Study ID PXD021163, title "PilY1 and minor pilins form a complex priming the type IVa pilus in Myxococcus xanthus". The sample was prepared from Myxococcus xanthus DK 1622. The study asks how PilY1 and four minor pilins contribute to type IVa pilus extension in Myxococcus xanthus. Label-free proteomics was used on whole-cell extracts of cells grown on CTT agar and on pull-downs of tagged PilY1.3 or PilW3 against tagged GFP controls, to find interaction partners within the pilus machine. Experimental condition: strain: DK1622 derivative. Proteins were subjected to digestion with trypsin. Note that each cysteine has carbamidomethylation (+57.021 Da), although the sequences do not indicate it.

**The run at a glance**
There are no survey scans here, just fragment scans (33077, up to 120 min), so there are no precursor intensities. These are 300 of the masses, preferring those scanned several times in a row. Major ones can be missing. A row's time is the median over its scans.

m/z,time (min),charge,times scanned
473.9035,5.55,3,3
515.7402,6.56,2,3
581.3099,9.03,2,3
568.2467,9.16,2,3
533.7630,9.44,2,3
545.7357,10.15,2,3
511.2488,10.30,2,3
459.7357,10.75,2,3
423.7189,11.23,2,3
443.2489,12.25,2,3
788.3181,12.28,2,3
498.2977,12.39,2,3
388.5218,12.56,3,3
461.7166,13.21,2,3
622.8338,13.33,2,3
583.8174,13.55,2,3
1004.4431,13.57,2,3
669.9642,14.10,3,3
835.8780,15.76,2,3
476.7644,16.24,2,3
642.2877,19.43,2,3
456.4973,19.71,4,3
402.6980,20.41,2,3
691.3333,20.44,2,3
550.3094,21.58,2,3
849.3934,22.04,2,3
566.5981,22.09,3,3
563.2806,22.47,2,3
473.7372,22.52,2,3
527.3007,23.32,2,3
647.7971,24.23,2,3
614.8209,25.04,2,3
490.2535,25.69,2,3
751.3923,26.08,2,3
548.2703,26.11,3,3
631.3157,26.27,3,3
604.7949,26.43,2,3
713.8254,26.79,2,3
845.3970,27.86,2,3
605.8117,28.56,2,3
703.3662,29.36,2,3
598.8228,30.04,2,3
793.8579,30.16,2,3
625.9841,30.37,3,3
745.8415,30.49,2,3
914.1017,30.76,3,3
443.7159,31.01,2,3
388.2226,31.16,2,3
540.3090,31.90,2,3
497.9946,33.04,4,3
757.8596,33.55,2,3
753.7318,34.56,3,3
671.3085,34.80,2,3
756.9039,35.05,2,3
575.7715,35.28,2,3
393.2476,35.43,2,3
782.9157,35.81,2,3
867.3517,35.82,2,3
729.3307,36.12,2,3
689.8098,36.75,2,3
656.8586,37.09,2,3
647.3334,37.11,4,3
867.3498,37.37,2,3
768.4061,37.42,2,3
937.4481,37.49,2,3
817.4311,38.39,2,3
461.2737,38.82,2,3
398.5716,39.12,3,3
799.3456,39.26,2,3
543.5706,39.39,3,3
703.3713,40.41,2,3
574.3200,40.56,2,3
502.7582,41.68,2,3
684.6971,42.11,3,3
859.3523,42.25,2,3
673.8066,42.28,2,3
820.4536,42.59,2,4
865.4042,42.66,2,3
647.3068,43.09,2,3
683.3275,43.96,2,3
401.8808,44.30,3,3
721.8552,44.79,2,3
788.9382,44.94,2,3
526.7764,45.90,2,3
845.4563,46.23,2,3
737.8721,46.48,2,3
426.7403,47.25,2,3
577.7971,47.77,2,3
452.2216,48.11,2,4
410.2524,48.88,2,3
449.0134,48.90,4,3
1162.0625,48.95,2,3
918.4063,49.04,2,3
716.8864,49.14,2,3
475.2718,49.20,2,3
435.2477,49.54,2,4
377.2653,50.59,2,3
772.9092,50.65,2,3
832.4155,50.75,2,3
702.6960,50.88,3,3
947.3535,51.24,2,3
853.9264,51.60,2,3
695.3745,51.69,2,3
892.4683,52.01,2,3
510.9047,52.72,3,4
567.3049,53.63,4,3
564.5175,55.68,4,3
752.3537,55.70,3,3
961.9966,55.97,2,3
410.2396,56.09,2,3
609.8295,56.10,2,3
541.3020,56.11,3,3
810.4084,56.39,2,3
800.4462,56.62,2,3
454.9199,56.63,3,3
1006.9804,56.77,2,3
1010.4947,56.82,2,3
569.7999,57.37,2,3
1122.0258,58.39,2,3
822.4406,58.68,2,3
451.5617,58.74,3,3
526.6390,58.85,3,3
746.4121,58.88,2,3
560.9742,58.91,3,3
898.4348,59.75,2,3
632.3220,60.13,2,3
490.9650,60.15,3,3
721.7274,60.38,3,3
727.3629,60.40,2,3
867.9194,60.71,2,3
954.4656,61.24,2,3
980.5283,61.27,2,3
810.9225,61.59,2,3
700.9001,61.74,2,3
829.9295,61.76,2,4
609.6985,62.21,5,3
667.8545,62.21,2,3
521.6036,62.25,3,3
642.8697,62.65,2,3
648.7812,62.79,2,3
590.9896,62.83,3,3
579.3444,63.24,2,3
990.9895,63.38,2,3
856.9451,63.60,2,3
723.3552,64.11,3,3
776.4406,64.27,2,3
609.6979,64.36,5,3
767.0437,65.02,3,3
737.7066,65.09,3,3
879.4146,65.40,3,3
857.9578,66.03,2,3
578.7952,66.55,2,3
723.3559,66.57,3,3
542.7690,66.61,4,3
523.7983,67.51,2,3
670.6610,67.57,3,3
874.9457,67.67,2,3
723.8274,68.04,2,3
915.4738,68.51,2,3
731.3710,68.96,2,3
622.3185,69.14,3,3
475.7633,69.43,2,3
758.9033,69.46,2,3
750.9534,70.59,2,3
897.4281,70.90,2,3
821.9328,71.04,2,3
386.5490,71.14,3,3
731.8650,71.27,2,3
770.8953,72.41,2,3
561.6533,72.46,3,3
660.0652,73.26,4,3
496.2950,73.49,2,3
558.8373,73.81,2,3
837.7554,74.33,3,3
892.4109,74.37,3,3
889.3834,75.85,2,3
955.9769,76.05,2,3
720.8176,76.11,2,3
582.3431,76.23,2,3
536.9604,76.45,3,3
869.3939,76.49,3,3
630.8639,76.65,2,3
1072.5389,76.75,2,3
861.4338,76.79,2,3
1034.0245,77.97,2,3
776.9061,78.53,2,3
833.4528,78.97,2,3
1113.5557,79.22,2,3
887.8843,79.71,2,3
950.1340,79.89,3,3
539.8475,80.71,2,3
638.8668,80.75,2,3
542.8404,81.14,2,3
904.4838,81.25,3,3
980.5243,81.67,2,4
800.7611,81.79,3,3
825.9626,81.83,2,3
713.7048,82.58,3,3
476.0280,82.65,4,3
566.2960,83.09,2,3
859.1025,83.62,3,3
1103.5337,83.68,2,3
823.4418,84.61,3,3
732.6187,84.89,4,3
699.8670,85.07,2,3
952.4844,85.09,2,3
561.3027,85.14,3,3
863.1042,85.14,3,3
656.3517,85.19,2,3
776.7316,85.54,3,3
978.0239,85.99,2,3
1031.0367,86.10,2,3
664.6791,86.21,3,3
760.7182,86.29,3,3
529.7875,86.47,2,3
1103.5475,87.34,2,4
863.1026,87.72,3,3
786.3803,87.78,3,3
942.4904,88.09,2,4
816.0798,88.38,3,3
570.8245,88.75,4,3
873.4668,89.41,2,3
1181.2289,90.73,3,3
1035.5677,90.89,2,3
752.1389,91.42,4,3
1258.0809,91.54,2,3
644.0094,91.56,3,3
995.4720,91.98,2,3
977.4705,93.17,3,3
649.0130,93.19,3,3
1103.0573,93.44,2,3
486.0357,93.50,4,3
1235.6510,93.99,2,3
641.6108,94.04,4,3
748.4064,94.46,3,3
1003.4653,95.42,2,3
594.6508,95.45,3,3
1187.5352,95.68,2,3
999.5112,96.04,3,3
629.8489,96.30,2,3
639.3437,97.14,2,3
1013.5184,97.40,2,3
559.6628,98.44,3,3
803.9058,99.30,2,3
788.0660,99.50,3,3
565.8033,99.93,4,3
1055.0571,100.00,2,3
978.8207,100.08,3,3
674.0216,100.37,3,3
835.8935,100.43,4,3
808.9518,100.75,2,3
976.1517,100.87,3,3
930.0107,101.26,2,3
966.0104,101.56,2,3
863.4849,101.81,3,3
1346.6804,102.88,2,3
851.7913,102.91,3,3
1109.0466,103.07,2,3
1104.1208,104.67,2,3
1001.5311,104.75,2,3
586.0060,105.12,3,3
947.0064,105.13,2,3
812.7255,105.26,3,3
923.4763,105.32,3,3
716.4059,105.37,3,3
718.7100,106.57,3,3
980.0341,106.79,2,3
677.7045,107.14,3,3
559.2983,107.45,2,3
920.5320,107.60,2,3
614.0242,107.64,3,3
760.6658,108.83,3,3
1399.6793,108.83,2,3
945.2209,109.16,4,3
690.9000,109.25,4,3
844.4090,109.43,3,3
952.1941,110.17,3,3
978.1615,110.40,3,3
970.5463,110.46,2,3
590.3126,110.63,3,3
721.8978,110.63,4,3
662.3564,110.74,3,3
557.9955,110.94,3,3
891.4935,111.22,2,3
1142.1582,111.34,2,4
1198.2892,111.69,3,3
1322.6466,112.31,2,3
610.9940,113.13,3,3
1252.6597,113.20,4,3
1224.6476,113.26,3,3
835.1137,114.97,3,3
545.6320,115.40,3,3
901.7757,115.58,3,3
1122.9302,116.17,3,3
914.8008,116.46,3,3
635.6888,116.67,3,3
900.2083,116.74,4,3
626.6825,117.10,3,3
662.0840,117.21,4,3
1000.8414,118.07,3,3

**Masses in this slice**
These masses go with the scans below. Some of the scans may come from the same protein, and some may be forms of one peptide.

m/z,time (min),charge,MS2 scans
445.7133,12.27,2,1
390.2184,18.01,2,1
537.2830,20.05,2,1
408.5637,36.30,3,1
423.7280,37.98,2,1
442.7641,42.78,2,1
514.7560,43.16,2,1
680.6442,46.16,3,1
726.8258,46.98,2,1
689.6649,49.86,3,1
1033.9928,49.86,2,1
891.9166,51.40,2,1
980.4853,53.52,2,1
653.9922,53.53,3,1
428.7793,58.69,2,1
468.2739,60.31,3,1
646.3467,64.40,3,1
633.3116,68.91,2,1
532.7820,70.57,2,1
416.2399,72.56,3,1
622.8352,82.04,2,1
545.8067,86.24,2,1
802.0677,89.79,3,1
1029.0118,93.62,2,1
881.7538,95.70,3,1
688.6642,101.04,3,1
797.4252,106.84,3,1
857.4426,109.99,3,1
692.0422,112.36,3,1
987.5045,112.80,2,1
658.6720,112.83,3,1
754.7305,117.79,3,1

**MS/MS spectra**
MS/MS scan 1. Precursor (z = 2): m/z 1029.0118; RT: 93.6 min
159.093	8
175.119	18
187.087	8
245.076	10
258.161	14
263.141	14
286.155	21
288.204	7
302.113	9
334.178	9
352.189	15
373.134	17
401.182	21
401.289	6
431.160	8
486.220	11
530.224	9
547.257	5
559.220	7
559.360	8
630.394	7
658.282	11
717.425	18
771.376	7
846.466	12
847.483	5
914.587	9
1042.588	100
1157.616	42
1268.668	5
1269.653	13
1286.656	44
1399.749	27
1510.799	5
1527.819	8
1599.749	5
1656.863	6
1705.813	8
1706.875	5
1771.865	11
Leading candidate: VWDEQLEDPVESASALLR
Reliability: confident, 99%
Assignments:
mz,ion
175.119,y1
288.204,y2
401.289,y3
559.360,y5
630.394,y6
717.425,y7
846.466,y8
1042.588,y10
1157.616,y11
1286.656,y12
1399.749,y13
1527.819,y14
1656.863,y15
1771.865,y16
286.155,b2
401.182,b3
530.224,b4
658.282,b5
771.376,b6
1268.668,y12-H2O
1269.653,y12-NH3
1510.799,y14-NH3
258.161,a2
245.076,int(DE)
302.113,int(WD)
373.134,int(DEQ)
431.160,int(WDE)
486.220,int(DEQL)
159.093,immonium W

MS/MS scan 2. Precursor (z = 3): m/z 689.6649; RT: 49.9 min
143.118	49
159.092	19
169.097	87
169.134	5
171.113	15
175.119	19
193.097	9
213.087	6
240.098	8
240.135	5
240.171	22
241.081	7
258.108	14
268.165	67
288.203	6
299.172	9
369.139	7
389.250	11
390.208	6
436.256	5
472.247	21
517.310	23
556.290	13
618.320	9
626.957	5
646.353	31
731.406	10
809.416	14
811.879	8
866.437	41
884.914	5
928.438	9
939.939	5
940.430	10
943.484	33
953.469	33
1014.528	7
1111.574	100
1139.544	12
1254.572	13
Leading candidate: GIQEQEKDWSGYEQTLR
Reliability: confident, 99%
Assignments:
mz,ion
175.119,y1
288.203,y2
389.250,y3
517.310,y4
646.353,y5
809.416,y6
866.437,y7
953.469,y8
1139.544,y9
1254.572,y10
884.914,y14(2+)
171.113,b2
299.172,b3
928.438,b8
811.879,y13-NH3(2+)
939.939,y15-H2O(2+)
940.430,y15-NH3(2+)
143.118,a2
240.098,int(QE-H2O)
258.108,int(QE)
159.092,immonium W

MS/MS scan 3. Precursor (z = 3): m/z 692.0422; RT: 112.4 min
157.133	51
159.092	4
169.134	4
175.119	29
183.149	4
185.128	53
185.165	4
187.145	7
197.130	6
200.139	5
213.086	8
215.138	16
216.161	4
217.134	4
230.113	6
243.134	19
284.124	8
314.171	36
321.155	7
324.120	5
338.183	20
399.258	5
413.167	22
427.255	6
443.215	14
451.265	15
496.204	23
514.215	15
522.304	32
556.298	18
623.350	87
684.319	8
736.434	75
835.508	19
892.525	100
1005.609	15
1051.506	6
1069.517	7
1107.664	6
Leading candidate: ALELEPDAETLGVLTALYR
Reliability: confident, 99%
Assignments:
mz,ion
175.119,y1
338.183,y2
451.265,y3
522.304,y4
623.350,y5
736.434,y6
835.508,y7
892.525,y8
1005.609,y9
185.128,b2
314.171,b3
427.255,b4
556.298,b5
321.155,y2-NH3
157.133,a2
399.258,a4
187.145,int(TL-CO)
197.130,int(TL-H2O)
213.086,int(PD)
215.138,int(TL)
243.134,int(LE)
284.124,int(PDA)
413.167,int(EPDA)
514.215,int(PDAET)

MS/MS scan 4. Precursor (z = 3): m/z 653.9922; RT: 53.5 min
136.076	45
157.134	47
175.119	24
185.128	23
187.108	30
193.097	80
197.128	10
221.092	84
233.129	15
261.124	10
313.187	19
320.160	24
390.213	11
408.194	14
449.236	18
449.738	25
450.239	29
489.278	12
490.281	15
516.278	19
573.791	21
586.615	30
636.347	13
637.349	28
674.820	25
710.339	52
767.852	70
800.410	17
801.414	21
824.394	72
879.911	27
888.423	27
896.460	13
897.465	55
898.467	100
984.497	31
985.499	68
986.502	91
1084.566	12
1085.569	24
Leading candidate: ALQLDASDDTLREEVER
Reliability: confident, 99%
Assignments:
mz,ion
175.119,y1
516.278,y8(2+)
573.791,y9(2+)
674.820,y11(2+)
710.339,y12(2+)
767.852,y13(2+)
824.394,y14(2+)
888.423,y15(2+)
185.128,b2
313.187,b3
879.911,y15-NH3(2+)
157.134,a2

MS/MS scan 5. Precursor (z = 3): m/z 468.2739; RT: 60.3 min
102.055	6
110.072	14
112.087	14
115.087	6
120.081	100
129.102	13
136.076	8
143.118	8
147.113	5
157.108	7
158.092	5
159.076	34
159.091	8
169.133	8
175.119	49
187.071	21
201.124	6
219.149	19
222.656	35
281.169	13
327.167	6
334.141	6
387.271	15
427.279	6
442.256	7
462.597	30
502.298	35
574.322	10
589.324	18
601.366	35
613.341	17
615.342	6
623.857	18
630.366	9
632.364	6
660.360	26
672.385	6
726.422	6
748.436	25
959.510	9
Leading candidate: RVWFALGELRR
Reliability: confident, 99%
Assignments:
mz,ion
175.119,y1
222.656,y3(2+)
630.366,y5
574.322,y9(2+)
623.857,y10(2+)
442.256,b3
589.324,b4
660.360,b5
959.510,b8
157.108,y1-H2O
158.092,y1-NH3
427.279,y3-NH3
613.341,y5-NH3
726.422,y6-NH3
615.342,y10-NH3(2+)
120.081,b2-NH3(2+)
632.364,a5
462.597,prec-NH3(3+)
159.076,int(GE-CO)
187.071,int(GE)
102.055,immonium E
112.087,immonium R-NH3
159.091,immonium W

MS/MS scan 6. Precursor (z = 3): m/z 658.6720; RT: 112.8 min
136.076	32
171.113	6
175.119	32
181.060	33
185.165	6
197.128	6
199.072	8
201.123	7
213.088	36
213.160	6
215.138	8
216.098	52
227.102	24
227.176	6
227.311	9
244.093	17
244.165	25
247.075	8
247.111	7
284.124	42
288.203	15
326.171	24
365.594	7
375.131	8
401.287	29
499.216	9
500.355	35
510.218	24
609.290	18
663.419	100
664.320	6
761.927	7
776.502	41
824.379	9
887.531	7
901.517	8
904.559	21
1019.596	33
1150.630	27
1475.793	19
Leading candidate: SQPDAPEVMDQLYVLLR
Reliability: confident, 99%
Assignments:
mz,ion
175.119,y1
288.203,y2
401.287,y3
500.355,y4
663.419,y5
776.502,y6
904.559,y7
1019.596,y8
1150.630,y9
1475.793,y12
216.098,b2
499.216,b5
824.379,b8
887.531,y7-NH3
199.072,b2-NH3
185.165,int(VL-CO)
213.088,int(PD)
213.160,int(VL)
227.102,int(PE)
227.176,int(LL)
244.093,int(DQ)
247.075,int(MD)
284.124,int(PDA)
326.171,int(PEV)
375.131,int(MDQ)
510.218,int(PDAPE)
609.290,int(PDAPEV)
136.076,immonium Y

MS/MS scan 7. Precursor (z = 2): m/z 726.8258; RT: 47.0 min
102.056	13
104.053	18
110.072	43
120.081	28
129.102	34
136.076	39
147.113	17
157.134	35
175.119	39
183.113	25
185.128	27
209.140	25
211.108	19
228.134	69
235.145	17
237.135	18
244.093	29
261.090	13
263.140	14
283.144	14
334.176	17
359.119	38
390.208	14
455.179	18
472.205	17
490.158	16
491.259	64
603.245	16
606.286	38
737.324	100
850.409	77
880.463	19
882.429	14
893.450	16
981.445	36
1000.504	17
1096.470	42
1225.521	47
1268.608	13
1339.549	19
Leading candidate: INEDMLMDTGSAR
Reliability: confident, 99%
Assignments:
mz,ion
175.119,y1
390.208,y4
491.259,y5
606.286,y6
737.324,y7
850.409,y8
981.445,y9
1096.470,y10
1225.521,y11
1339.549,y12
228.134,b2
472.205,b4
603.245,b5
211.108,b2-NH3
455.179,b4-NH3
244.093,int(NE)
359.119,int(NED)
490.158,int(NEDM)
102.056,immonium E
104.053,immonium M

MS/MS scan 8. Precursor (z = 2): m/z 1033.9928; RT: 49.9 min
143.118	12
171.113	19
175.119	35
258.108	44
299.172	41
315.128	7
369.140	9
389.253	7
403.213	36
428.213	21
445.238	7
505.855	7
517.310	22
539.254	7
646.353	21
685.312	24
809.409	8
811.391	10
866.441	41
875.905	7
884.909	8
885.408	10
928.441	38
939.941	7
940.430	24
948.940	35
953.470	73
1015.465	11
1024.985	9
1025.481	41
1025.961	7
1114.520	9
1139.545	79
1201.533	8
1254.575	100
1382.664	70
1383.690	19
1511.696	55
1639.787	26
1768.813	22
The same neutral mass as scan 2, in a different charge state and at about the same time. Shared peaks include that scan's y4, y5, y6, y7, y8, y9, y10 and y14(2+).
Leading candidate: GIQEQEKDWSGYEQTLR
Reliability: confident, 99%
Assignments:
mz,ion
175.119,y1
389.253,y3
517.310,y4
646.353,y5
809.409,y6
866.441,y7
953.470,y8
1139.545,y9
1254.575,y10
1382.664,y11
1511.696,y12
1639.787,y13
1768.813,y14
884.909,y14(2+)
948.940,y15(2+)
171.113,b2
299.172,b3
428.213,b4
685.312,b6
928.441,b8
1114.520,b9
1201.533,b10
811.391,y13-H2O(2+)
875.905,y14-H2O(2+)
939.941,y15-H2O(2+)
940.430,y15-NH3(2+)
539.254,b5-NH3
143.118,a2
1024.985,prec-H2O(2+)
1025.481,prec-NH3(2+)
258.108,int(QE)
885.408,y14(2+) 13C

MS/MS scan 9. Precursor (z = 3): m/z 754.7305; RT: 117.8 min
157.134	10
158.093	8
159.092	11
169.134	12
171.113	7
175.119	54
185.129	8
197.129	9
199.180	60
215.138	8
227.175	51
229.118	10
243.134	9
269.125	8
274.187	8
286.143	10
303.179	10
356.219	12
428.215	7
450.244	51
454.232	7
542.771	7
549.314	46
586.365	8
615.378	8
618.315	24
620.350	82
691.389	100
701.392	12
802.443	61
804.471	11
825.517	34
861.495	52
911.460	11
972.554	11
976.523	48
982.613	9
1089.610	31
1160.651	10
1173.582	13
Leading candidate: ILEFDPTNATALDGLAAVFQR
Reliability: confident, 99%
Assignments:
mz,ion
175.119,y1
303.179,y2
450.244,y3
549.314,y4
620.350,y5
691.389,y6
804.471,y7
861.495,y8
976.523,y9
1089.610,y10
1160.651,y11
227.175,b2
356.219,b3
618.315,b5
1173.582,b11
158.093,y1-NH3
199.180,a2
157.134,int(AL-CO)
171.113,int(GL)
185.129,int(AL)
215.138,int(LE-CO)
229.118,int(LD)
243.134,int(LE)
286.143,int(LDG)
Likely also present: STWNFHLGGEYGITDALQVR/3 at m/z 755.37, with y2 274.187, y5 586.365, y6 701.392, y7 802.443, y9 972.554

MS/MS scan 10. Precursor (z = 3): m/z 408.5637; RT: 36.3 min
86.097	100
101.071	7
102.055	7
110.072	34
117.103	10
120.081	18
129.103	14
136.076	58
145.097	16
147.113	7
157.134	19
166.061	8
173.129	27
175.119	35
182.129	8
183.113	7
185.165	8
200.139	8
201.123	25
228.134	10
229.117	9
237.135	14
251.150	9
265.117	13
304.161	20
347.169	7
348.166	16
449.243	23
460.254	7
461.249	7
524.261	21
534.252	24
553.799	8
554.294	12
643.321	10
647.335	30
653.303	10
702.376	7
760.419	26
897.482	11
Leading candidate: VQVHLLTEER
Reliability: confident, 99%
Assignments:
mz,ion
175.119,y1
304.161,y2
534.252,y4
647.335,y5
760.419,y6
897.482,y7
449.243,y7(2+)
228.134,b2
553.799,y9-H2O(2+)
554.294,y9-NH3(2+)
200.139,a2
237.135,int(VH)
251.150,int(HL)
86.097,immonium L/I
101.071,immonium Q
102.055,immonium E
110.072,immonium H

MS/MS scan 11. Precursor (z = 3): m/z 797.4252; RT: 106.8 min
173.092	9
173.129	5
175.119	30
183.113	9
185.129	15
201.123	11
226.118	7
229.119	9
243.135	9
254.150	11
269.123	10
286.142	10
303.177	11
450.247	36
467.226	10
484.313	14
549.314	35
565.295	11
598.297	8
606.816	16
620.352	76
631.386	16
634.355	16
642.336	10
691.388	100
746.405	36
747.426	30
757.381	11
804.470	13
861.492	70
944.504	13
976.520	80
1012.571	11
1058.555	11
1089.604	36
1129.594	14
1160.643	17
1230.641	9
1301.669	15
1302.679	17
Relative to scan 9, this peptide measures about 128.08 Da heavier. Shared peaks include that scan's y4, y5, y6, y7, y8, y9, y10 and y11. Moved by the same mass: scan 9's b3 to 484.313 (b4 here), b5 to 746.405 (b6 here), b11 to 1301.669 (b12 here).
Leading candidate: KILEFDPTNATALDGLAAVFQR
Reliability: confident, 99%
Assignments:
mz,ion
175.119,y1
303.177,y2
450.247,y3
549.314,y4
620.352,y5
691.388,y6
804.470,y7
861.492,y8
976.520,y9
1089.604,y10
1160.643,y11
484.313,b4
631.386,b5
746.405,b6
944.504,b8
1058.555,b9
1129.594,b10
565.295,b10(2+)
1230.641,b11
1301.669,b12
606.816,b11-H2O(2+)
642.336,b12-H2O(2+)
173.092,int(AT)
185.129,int(AL)
201.123,int(LD-CO)
229.119,int(LD)
243.135,int(LE)
286.142,int(LDG)
1302.679,b12 13C

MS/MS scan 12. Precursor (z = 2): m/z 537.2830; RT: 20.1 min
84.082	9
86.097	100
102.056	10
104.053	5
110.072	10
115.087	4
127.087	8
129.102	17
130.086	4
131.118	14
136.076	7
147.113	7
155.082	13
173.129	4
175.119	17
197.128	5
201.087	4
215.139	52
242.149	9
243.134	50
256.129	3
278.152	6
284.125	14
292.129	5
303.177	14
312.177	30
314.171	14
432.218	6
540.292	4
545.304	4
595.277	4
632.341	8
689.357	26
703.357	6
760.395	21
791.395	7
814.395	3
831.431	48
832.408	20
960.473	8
Leading candidate: LEAAGSIEQR
Reliability: confident, 99%
Assignments:
mz,ion
175.119,y1
303.177,y2
432.218,y3
545.304,y4
632.341,y5
689.357,y6
760.395,y7
831.431,y8
960.473,y9
243.134,b2
314.171,b3
215.139,a2
201.087,int(EA)
86.097,immonium L/I
102.056,immonium E

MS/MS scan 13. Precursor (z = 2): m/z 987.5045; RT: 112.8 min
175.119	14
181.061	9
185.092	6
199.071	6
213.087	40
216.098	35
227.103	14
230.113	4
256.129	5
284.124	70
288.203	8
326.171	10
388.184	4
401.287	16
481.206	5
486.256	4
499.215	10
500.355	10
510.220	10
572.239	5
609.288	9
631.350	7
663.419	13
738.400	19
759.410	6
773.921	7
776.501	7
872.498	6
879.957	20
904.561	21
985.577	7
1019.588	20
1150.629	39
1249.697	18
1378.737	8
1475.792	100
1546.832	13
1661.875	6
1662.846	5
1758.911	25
Same neutral mass as scan 6, at another charge and at about the same time. Recurring here: that scan's y3, y4, y5, y6, y7, y8, y9 and y12.
Leading candidate: SQPDAPEVMDQLYVLLR
Reliability: confident, 99%
Assignments:
mz,ion
175.119,y1
288.203,y2
401.287,y3
500.355,y4
663.419,y5
776.501,y6
904.561,y7
1019.588,y8
1150.629,y9
1249.697,y10
1378.737,y11
1475.792,y12
738.400,y12(2+)
1546.832,y13
773.921,y13(2+)
1758.911,y15
879.957,y15(2+)
216.098,b2
499.215,b5
199.071,b2-NH3
481.206,b5-H2O
185.092,int(PD-CO)
213.087,int(PD)
227.103,int(PE)
284.124,int(PDA)
326.171,int(PEV)
510.220,int(PDAPE)
572.239,int(PEVMD)
609.288,int(PDAPEV)

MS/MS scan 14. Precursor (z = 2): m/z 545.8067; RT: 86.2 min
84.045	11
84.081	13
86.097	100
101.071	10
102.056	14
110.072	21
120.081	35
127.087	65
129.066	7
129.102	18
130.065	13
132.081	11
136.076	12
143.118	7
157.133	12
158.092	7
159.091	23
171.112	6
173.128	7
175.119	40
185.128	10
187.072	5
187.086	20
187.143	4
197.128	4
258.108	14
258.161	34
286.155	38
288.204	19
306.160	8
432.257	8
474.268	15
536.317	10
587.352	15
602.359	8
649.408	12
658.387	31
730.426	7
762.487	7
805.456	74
Leading candidate: VWFALGELR
Reliability: confident, 99%
Assignments:
mz,ion
175.119,y1
288.204,y2
474.268,y4
587.352,y5
658.387,y6
805.456,y7
286.155,b2
158.092,y1-NH3
258.161,a2
143.118,int(LG-CO)
157.133,int(AL-CO)
171.112,int(LG)
185.128,int(AL)
187.072,int(GE)
84.045,immonium E-H2O
86.097,immonium L/I
102.056,immonium E
120.081,immonium F
159.091,immonium W

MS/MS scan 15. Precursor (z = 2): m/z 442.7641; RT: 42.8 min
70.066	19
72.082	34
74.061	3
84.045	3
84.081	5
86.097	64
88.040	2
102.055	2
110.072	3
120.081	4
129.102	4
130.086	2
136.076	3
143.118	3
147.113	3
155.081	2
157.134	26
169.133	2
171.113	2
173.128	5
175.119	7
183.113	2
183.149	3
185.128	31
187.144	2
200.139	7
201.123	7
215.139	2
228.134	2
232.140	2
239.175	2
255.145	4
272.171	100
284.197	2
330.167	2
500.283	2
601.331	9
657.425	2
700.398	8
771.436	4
Leading candidate: LAVTLDPR
Reliability: confident, 99%
Assignments:
mz,ion
175.119,y1
272.171,y2
500.283,y4
601.331,y5
700.398,y6
771.436,y7
185.128,b2
284.197,b3
255.145,y2-NH3
157.134,a2
143.118,int(AV-CO)
171.113,int(AV)
173.128,int(VT-CO)
183.113,int(VT-H2O)
187.144,int(TL-CO)
201.123,int(VT)
215.139,int(TL)
330.167,int(TLD)
70.066,immonium P
72.082,immonium V
74.061,immonium T
86.097,immonium L/I
88.040,immonium D

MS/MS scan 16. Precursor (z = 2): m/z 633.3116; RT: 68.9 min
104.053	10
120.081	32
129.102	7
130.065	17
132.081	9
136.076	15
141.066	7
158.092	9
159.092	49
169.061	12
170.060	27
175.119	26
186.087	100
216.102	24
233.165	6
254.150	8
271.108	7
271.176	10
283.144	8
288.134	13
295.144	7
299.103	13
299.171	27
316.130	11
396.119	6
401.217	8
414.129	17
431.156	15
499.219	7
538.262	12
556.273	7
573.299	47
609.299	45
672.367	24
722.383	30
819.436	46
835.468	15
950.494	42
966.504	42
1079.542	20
Leading candidate: WEDLIAAYER
Reliability: confident, 99%
Assignments:
mz,ion
175.119,y1
538.262,y4
609.299,y5
722.383,y6
835.468,y7
950.494,y8
1079.542,y9
316.130,b2
431.156,b3
158.092,y1-NH3
288.134,a2
136.076,immonium Y
159.092,immonium W

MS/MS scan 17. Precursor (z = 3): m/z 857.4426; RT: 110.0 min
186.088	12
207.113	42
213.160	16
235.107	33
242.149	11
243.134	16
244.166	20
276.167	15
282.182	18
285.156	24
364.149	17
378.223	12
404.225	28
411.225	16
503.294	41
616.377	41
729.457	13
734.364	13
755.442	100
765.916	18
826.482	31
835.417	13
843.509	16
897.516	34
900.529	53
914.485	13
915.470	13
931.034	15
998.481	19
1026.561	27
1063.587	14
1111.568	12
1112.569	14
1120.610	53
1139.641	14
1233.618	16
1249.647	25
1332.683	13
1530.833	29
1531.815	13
Leading candidate: AYELDATYLPALEGYGNLLVQTR
Reliability: confident, 99%
Assignments:
mz,ion
276.167,y2
404.225,y3
503.294,y4
616.377,y5
729.457,y6
843.509,y7
900.529,y8
1063.587,y9
1120.610,y10
1249.647,y11
1530.833,y14
765.916,y14(2+)
235.107,b2
364.149,b3
826.482,y7-NH3
207.113,a2
213.160,int(LV)
243.134,int(EL)
282.182,int(LPA)
285.156,int(GNL)
411.225,int(PALE)

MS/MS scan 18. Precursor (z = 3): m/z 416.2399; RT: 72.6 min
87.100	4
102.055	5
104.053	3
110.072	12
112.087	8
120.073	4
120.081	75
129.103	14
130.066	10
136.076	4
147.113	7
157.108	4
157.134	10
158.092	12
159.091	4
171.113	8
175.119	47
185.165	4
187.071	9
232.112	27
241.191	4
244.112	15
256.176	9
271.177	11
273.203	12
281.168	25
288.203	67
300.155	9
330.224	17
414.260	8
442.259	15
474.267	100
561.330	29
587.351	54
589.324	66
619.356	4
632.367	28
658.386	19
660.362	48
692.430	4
Against scan 14, the neutral mass is about 156.10 Da heavier. Recurring here: that scan's y1, y2, y4, y5 and y6. Shifted by that mass: that scan's b2 to 442.259 (b3 here).
Leading candidate: RVWFALGELR
Reliability: confident, 99%
Assignments:
mz,ion
175.119,y1
288.203,y2
474.267,y4
587.351,y5
658.386,y6
256.176,b2
442.259,b3
589.324,b4
660.362,b5
157.108,y1-H2O
158.092,y1-NH3
271.177,y2-NH3
120.081,b2-NH3(2+)
414.260,a3
561.330,a4
632.367,a5
171.113,int(LG)
187.071,int(GE)
300.155,int(LGE)
102.055,immonium E
112.087,immonium R-NH3
159.091,immonium W

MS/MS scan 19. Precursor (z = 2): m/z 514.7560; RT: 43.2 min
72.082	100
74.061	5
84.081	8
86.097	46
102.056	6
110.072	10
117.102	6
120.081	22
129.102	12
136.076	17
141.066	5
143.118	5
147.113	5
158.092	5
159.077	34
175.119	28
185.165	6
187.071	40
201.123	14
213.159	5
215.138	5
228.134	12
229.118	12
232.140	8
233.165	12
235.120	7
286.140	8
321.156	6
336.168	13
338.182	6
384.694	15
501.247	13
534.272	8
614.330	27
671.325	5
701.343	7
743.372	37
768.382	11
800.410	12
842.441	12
Leading candidate: DAVELYYR
Reliability: confident, 99%
Assignments:
mz,ion
175.119,y1
338.182,y2
501.247,y3
614.330,y4
743.372,y5
842.441,y6
187.071,b2
286.140,b3
158.092,y1-NH3
321.156,y2-NH3
159.077,a2
201.123,int(VE-CO)
229.118,int(VE)
72.082,immonium V
86.097,immonium L/I
102.056,immonium E
136.076,immonium Y

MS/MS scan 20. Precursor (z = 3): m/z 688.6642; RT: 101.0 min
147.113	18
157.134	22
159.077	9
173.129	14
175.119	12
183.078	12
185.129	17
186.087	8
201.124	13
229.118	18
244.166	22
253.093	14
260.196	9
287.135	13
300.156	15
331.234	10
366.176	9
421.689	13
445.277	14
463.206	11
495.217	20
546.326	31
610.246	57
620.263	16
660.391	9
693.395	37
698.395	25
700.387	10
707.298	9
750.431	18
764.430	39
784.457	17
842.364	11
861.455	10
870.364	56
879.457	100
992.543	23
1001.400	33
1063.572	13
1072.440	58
Leading candidate: DELHDPYMAIDAFTNALK
Reliability: confident, 99%
Assignments:
mz,ion
147.113,y1
260.196,y2
331.234,y3
445.277,y4
546.326,y5
693.395,y6
764.430,y7
879.457,y8
992.543,y9
1063.572,y10
495.217,b4
610.246,b5
707.298,b6
870.364,b7
1001.400,b8
1072.440,b9
842.364,a7
157.134,int(AI-CO)
185.129,int(AI)
186.087,int(NA)
201.124,int(ID-CO)
229.118,int(ID)
253.093,int(HD)
287.135,int(TNA)
300.156,int(AID)
366.176,int(LHD)

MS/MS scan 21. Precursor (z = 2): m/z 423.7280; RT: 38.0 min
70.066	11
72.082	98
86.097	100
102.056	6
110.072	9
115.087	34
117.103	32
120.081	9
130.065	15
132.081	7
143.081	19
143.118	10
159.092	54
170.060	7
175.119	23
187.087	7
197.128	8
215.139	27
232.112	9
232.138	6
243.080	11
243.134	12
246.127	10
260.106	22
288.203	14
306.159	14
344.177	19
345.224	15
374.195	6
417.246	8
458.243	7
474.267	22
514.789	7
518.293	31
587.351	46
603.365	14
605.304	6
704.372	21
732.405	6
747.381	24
Leading candidate: VCLELGR
Reliability: confident, 98%
Assignments:
mz,ion
175.119,y1
232.138,y2
345.224,y3
474.267,y4
587.351,y5
747.381,y6
374.195,y6(2+)
260.106,b2
232.112,a2
215.139,int(LE-CO)
243.134,int(LE)
72.082,immonium V
86.097,immonium L/I
102.056,immonium E

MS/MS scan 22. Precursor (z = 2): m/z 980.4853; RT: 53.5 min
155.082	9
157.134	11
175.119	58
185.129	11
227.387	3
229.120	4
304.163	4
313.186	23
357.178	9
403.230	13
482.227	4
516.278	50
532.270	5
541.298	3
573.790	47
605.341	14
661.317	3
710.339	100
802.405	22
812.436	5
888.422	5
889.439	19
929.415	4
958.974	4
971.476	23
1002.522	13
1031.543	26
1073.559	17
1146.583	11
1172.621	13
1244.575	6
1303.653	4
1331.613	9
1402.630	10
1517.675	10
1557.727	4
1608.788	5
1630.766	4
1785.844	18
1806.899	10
Same neutral mass as scan 4, at another charge and at about the same time. The peaks in common include scan 4's b2, b3, y1, y8(2+), y9(2+), y12(2+) and y15(2+).
Leading candidate: ALQLDASDDTLREEVER
Reliability: confident, 99%
Assignments:
mz,ion
175.119,y1
304.163,y2
403.230,y3
532.270,y4
661.317,y5
1031.543,y8
516.278,y8(2+)
1146.583,y9
573.790,y9(2+)
710.339,y12(2+)
888.422,y15(2+)
185.129,b2
313.186,b3
541.298,b5
929.415,b9
1557.727,b14
1785.844,b16
1244.575,y10-NH3
1331.613,y11-NH3
1402.630,y12-NH3
1517.675,y13-NH3
1630.766,y14-NH3
157.134,a2
971.476,prec-H2O(2+)
229.120,int(LD)
357.178,int(QLD)

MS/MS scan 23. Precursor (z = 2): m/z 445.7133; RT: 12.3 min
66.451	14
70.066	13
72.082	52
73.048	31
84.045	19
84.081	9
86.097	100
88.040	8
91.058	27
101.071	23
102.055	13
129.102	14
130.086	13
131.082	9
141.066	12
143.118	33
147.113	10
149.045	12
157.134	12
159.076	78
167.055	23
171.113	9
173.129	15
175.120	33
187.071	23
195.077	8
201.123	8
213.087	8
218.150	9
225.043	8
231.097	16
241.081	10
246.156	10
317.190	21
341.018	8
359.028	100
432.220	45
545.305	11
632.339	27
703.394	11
Leading candidate: EESLDAAR
Reliability: confident, 99%
Assignments:
mz,ion
175.120,y1
246.156,y2
317.190,y3
432.220,y4
545.305,y5
632.339,y6
241.081,b2-H2O
102.055,a1
231.097,a2
84.045,immonium E-H2O
86.097,immonium L/I
88.040,immonium D

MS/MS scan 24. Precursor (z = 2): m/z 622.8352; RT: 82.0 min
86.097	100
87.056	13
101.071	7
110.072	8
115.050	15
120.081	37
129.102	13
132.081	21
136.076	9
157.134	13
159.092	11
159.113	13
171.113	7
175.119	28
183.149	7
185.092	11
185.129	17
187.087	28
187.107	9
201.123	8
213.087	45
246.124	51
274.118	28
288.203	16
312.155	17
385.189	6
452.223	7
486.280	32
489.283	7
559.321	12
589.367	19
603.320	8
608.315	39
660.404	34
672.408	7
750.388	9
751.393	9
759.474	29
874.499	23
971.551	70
Leading candidate: SWPDVASTLLR
Reliability: confident, 99%
Assignments:
mz,ion
175.119,y1
288.203,y2
589.367,y5
660.404,y6
759.474,y7
874.499,y8
971.551,y9
486.280,y9(2+)
274.118,b2
246.124,a2
171.113,int(VA)
185.092,int(PD-CO)
213.087,int(PD)
312.155,int(PDV)
86.097,immonium L/I
159.092,immonium W

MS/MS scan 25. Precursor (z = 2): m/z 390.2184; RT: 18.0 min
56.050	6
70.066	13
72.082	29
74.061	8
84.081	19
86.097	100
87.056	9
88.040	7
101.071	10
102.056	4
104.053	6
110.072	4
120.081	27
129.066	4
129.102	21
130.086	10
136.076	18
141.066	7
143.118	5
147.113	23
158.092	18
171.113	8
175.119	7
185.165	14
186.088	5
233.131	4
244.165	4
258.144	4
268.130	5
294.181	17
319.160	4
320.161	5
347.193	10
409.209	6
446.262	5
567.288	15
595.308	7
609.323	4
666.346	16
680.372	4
Leading candidate: LGYVAEK
Reliability: confident, 99%
Assignments:
mz,ion
147.113,y1
347.193,y3
446.262,y4
609.323,y5
666.346,y6
171.113,b2
129.102,y1-H2O
130.086,y1-NH3
258.144,y2-H2O
143.118,a2
320.161,int(GYV)
72.082,immonium V
84.081,immonium K-NH3
86.097,immonium L/I
102.056,immonium E
136.076,immonium Y

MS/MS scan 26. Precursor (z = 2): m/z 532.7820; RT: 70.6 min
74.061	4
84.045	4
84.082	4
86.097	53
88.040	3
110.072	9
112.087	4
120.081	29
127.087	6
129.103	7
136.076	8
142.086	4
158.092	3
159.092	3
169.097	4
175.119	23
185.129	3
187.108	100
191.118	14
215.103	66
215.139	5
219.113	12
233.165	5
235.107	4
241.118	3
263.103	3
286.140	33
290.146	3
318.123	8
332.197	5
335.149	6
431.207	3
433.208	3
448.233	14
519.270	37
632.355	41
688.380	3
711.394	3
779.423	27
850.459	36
Leading candidate: DVAFLALCR
Reliability: confident, 99%
Assignments:
mz,ion
175.119,y1
335.149,y2
448.233,y3
519.270,y4
632.355,y5
779.423,y6
850.459,y7
215.103,b2
286.140,b3
433.208,b4
158.092,y1-NH3
318.123,y2-NH3
431.207,y3-NH3
88.040,a1
187.108,a2
185.129,int(LA)
191.118,int(AF-CO)
219.113,int(AF)
332.197,int(AFL)
86.097,immonium L/I
112.087,immonium R-NH3
120.081,immonium F

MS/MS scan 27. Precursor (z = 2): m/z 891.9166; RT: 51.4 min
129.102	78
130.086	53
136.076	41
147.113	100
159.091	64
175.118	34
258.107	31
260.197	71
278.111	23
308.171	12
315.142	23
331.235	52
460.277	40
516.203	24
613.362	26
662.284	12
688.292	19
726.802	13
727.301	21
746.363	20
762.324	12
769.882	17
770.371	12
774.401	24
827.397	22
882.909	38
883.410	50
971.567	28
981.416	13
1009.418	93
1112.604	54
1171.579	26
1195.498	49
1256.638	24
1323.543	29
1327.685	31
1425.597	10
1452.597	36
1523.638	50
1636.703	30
Leading candidate: EDRDTATGYWQEALK
Reliability: confident, 99%
Assignments:
mz,ion
147.113,y1
260.197,y2
331.235,y3
460.277,y4
769.882,y13(2+)
827.397,y14(2+)
516.203,b4
688.292,b6
1009.418,b9
1195.498,b10
1323.543,b11
662.284,b11(2+)
1452.597,b12
726.802,b12(2+)
1523.638,b13
762.324,b13(2+)
1636.703,b14
129.102,y1-H2O
130.086,y1-NH3
882.909,prec-H2O(2+)
883.410,prec-NH3(2+)
258.107,int(QE)
315.142,int(WQ)
136.076,immonium Y
159.091,immonium W
727.301,b12(2+) 13C

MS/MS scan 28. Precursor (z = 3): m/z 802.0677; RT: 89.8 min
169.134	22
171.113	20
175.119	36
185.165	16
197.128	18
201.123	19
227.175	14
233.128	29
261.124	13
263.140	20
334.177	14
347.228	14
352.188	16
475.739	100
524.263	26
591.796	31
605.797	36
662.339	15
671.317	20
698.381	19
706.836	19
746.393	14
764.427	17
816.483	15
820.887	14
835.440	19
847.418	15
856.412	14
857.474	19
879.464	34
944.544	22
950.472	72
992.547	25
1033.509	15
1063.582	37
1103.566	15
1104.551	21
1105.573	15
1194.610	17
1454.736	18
Compared with scan 20, this peptide measures about 340.21 Da heavier. Shared peaks include that scan's y7, y8, y9 and y10. Shifted by that mass: scan 20's b4 to 835.440 (b7 here), b5 to 950.472 (b8 here).
Leading candidate: IARDELHDPYMAIDAFTNALK
Reliability: confident, 99%
Assignments:
mz,ion
764.427,y7
879.464,y8
992.547,y9
1063.582,y10
1194.610,y11
1454.736,y13
698.381,b6
835.440,b7
950.472,b8
475.739,b8(2+)
524.263,b9(2+)
605.797,b10(2+)
671.317,b11(2+)
706.836,b12(2+)
820.887,b14(2+)
856.412,b15(2+)
847.418,b15-H2O(2+)
233.128,int(PY-CO)
261.124,int(PY)

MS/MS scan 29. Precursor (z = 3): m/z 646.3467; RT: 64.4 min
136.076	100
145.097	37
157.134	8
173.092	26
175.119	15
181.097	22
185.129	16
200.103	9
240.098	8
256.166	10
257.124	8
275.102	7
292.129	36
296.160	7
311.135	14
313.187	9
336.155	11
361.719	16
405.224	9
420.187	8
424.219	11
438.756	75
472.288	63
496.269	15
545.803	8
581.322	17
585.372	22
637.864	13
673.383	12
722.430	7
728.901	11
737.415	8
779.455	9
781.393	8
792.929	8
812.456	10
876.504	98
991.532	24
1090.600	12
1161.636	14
Leading candidate: TAYQQALAVDPGHLPSIR
Reliability: confident, 99%
Assignments:
mz,ion
175.119,y1
472.288,y4
585.372,y5
722.430,y6
361.719,y6(2+)
779.455,y7
876.504,y8
438.756,y8(2+)
991.532,y9
496.269,y9(2+)
1090.600,y10
545.803,y10(2+)
1161.636,y11
581.322,y11(2+)
637.864,y12(2+)
673.383,y13(2+)
737.415,y14(2+)
173.092,b2
336.155,b3
728.901,y14-NH3(2+)
792.929,y15-NH3(2+)
145.097,a2
157.134,int(AL-CO)
185.129,int(AL)
200.103,int(QA)
256.166,int(ALA)
257.124,int(QQ)
292.129,int(YQ)
313.187,int(QAL)
405.224,int(PGHL)
420.187,int(YQQ)
136.076,immonium Y

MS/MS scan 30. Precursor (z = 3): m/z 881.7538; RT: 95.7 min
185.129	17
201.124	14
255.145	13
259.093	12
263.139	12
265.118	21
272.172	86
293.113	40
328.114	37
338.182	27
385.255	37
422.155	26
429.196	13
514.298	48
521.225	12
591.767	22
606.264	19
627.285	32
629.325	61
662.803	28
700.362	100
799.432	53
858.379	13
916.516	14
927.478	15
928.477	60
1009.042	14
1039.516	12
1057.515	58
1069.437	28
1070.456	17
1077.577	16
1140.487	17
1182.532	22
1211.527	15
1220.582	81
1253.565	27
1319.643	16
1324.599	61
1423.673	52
Leading candidate: LADETGSHEELAAVYEEVADELPR
Reliability: confident, 99%
Assignments:
mz,ion
272.172,y2
385.255,y3
514.298,y4
629.325,y5
700.362,y6
799.432,y7
928.477,y8
1057.515,y9
1220.582,y10
1319.643,y11
185.129,b2
429.196,b4
1069.437,b10
1182.532,b11
591.767,b11(2+)
1253.565,b12
627.285,b12(2+)
1324.599,b13
662.803,b13(2+)
1423.673,b14
255.145,y2-NH3
1039.516,y9-H2O
259.093,int(EE)
263.139,int(VY)
265.118,int(YE-CO)
293.113,int(YE)
422.155,int(YEE)
521.225,int(VYEE)

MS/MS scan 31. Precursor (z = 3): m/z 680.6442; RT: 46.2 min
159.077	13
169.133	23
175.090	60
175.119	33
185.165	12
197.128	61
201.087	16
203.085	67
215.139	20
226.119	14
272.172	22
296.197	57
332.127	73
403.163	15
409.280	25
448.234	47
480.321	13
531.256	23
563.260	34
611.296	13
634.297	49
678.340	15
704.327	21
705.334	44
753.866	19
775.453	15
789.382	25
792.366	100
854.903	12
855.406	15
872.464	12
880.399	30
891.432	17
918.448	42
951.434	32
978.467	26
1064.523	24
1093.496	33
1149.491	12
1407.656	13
Leading candidate: MAEMAVADKDSVSAADLCR
Reliability: confident, 99%
Assignments:
mz,ion
175.119,y1
448.234,y3
563.260,y4
634.297,y5
705.334,y6
792.366,y7
891.432,y8
978.467,y9
1093.496,y10
611.296,y11(2+)
1407.656,y13
704.327,y13(2+)
753.866,y14(2+)
789.382,y15(2+)
854.903,y16(2+)
203.085,b2
332.127,b3
1149.491,b11
175.090,a2
159.077,int(SA)
201.087,int(AE)
403.163,int(AEMA)
855.406,y16(2+) 13C

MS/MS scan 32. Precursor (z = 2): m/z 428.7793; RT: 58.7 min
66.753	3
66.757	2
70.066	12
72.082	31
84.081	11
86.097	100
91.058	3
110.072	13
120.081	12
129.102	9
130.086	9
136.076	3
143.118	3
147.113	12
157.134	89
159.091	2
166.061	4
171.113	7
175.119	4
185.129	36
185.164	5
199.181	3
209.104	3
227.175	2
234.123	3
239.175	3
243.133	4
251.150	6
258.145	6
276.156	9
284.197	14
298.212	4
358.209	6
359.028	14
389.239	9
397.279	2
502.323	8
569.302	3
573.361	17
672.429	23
Leading candidate: ALVALLEK
Reliability: confident, 99%
Assignments:
mz,ion
147.113,y1
276.156,y2
389.239,y3
502.323,y4
573.361,y5
672.429,y6
185.129,b2
284.197,b3
129.102,y1-H2O
130.086,y1-NH3
258.145,y2-H2O
157.134,a2
143.118,int(VA-CO)
171.113,int(VA)
199.181,int(LL-CO)
227.175,int(LL)
243.133,int(LE)
298.212,int(ALL)
397.279,int(LVAL)
72.082,immonium V
84.081,immonium K-NH3
86.097,immonium L/I

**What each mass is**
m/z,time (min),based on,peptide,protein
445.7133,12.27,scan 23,EESLDAAR,agmK
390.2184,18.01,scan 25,LGYVAEK,agmK
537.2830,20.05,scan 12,LEAAGSIEQR,agmK
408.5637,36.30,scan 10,VQVHLLTEER,agmK
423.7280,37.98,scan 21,VCLELGR,agmK
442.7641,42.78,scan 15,LAVTLDPR,agmK
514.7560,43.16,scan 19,DAVELYYR,agmK
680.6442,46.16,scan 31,MAEMAVADKDSVSAADLCR,agmK
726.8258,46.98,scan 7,INEDMLMDTGSAR,agmK
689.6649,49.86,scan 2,GIQEQEKDWSGYEQTLR,agmK
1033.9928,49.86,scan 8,GIQEQEKDWSGYEQTLR,agmK
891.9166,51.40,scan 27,EDRDTATGYWQEALK,agmK
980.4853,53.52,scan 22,ALQLDASDDTLREEVER,agmK
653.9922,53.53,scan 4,ALQLDASDDTLREEVER,agmK
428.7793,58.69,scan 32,ALVALLEK,agmK
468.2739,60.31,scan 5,RVWFALGELRR,agmK
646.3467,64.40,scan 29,TAYQQALAVDPGHLPSIR,agmK
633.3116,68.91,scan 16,WEDLIAAYER,agmK
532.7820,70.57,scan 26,DVAFLALCR,agmK
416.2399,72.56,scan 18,RVWFALGELR,agmK
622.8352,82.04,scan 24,SWPDVASTLLR,agmK
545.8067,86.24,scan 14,VWFALGELR,agmK
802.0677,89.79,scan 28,IARDELHDPYMAIDAFTNALK,agmK
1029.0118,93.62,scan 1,VWDEQLEDPVESASALLR,agmK
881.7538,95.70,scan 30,LADETGSHEELAAVYEEVADELPR,agmK
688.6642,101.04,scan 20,DELHDPYMAIDAFTNALK,agmK
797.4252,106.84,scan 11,KILEFDPTNATALDGLAAVFQR,agmK
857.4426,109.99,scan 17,AYELDATYLPALEGYGNLLVQTR,agmK
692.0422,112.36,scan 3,ALELEPDAETLGVLTALYR,agmK
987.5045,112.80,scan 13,SQPDAPEVMDQLYVLLR,agmK
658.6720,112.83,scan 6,SQPDAPEVMDQLYVLLR,agmK
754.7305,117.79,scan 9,ILEFDPTNATALDGLAAVFQR,agmK

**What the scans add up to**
- Scans 1, 2, 3, 4, 5, 6, 7, 8, 9, 10, 11, 12, 13, 14, 15, 16, 17, 18, 19, 20, 21, 22, 23, 24, 25, 26, 27, 28, 29, 30, 31 and 32: 29 peptides of Adventurous gliding motility protein AgmK (agmK, Q1D2V1). These scans cover residues 2298-2305, 2397-2404, 2441-2450, 2544-2593, 2624-2645, 2660-2669, 2679-2715, 2719-2729, 2864-2873, 2955-2962, 2966-2996, 3000-3016, 3044-3058, 3094-3112, 3117-3123, 3137-3159, 3224-3231, 3257-3301 and 3331-3341 of its 3822 residues.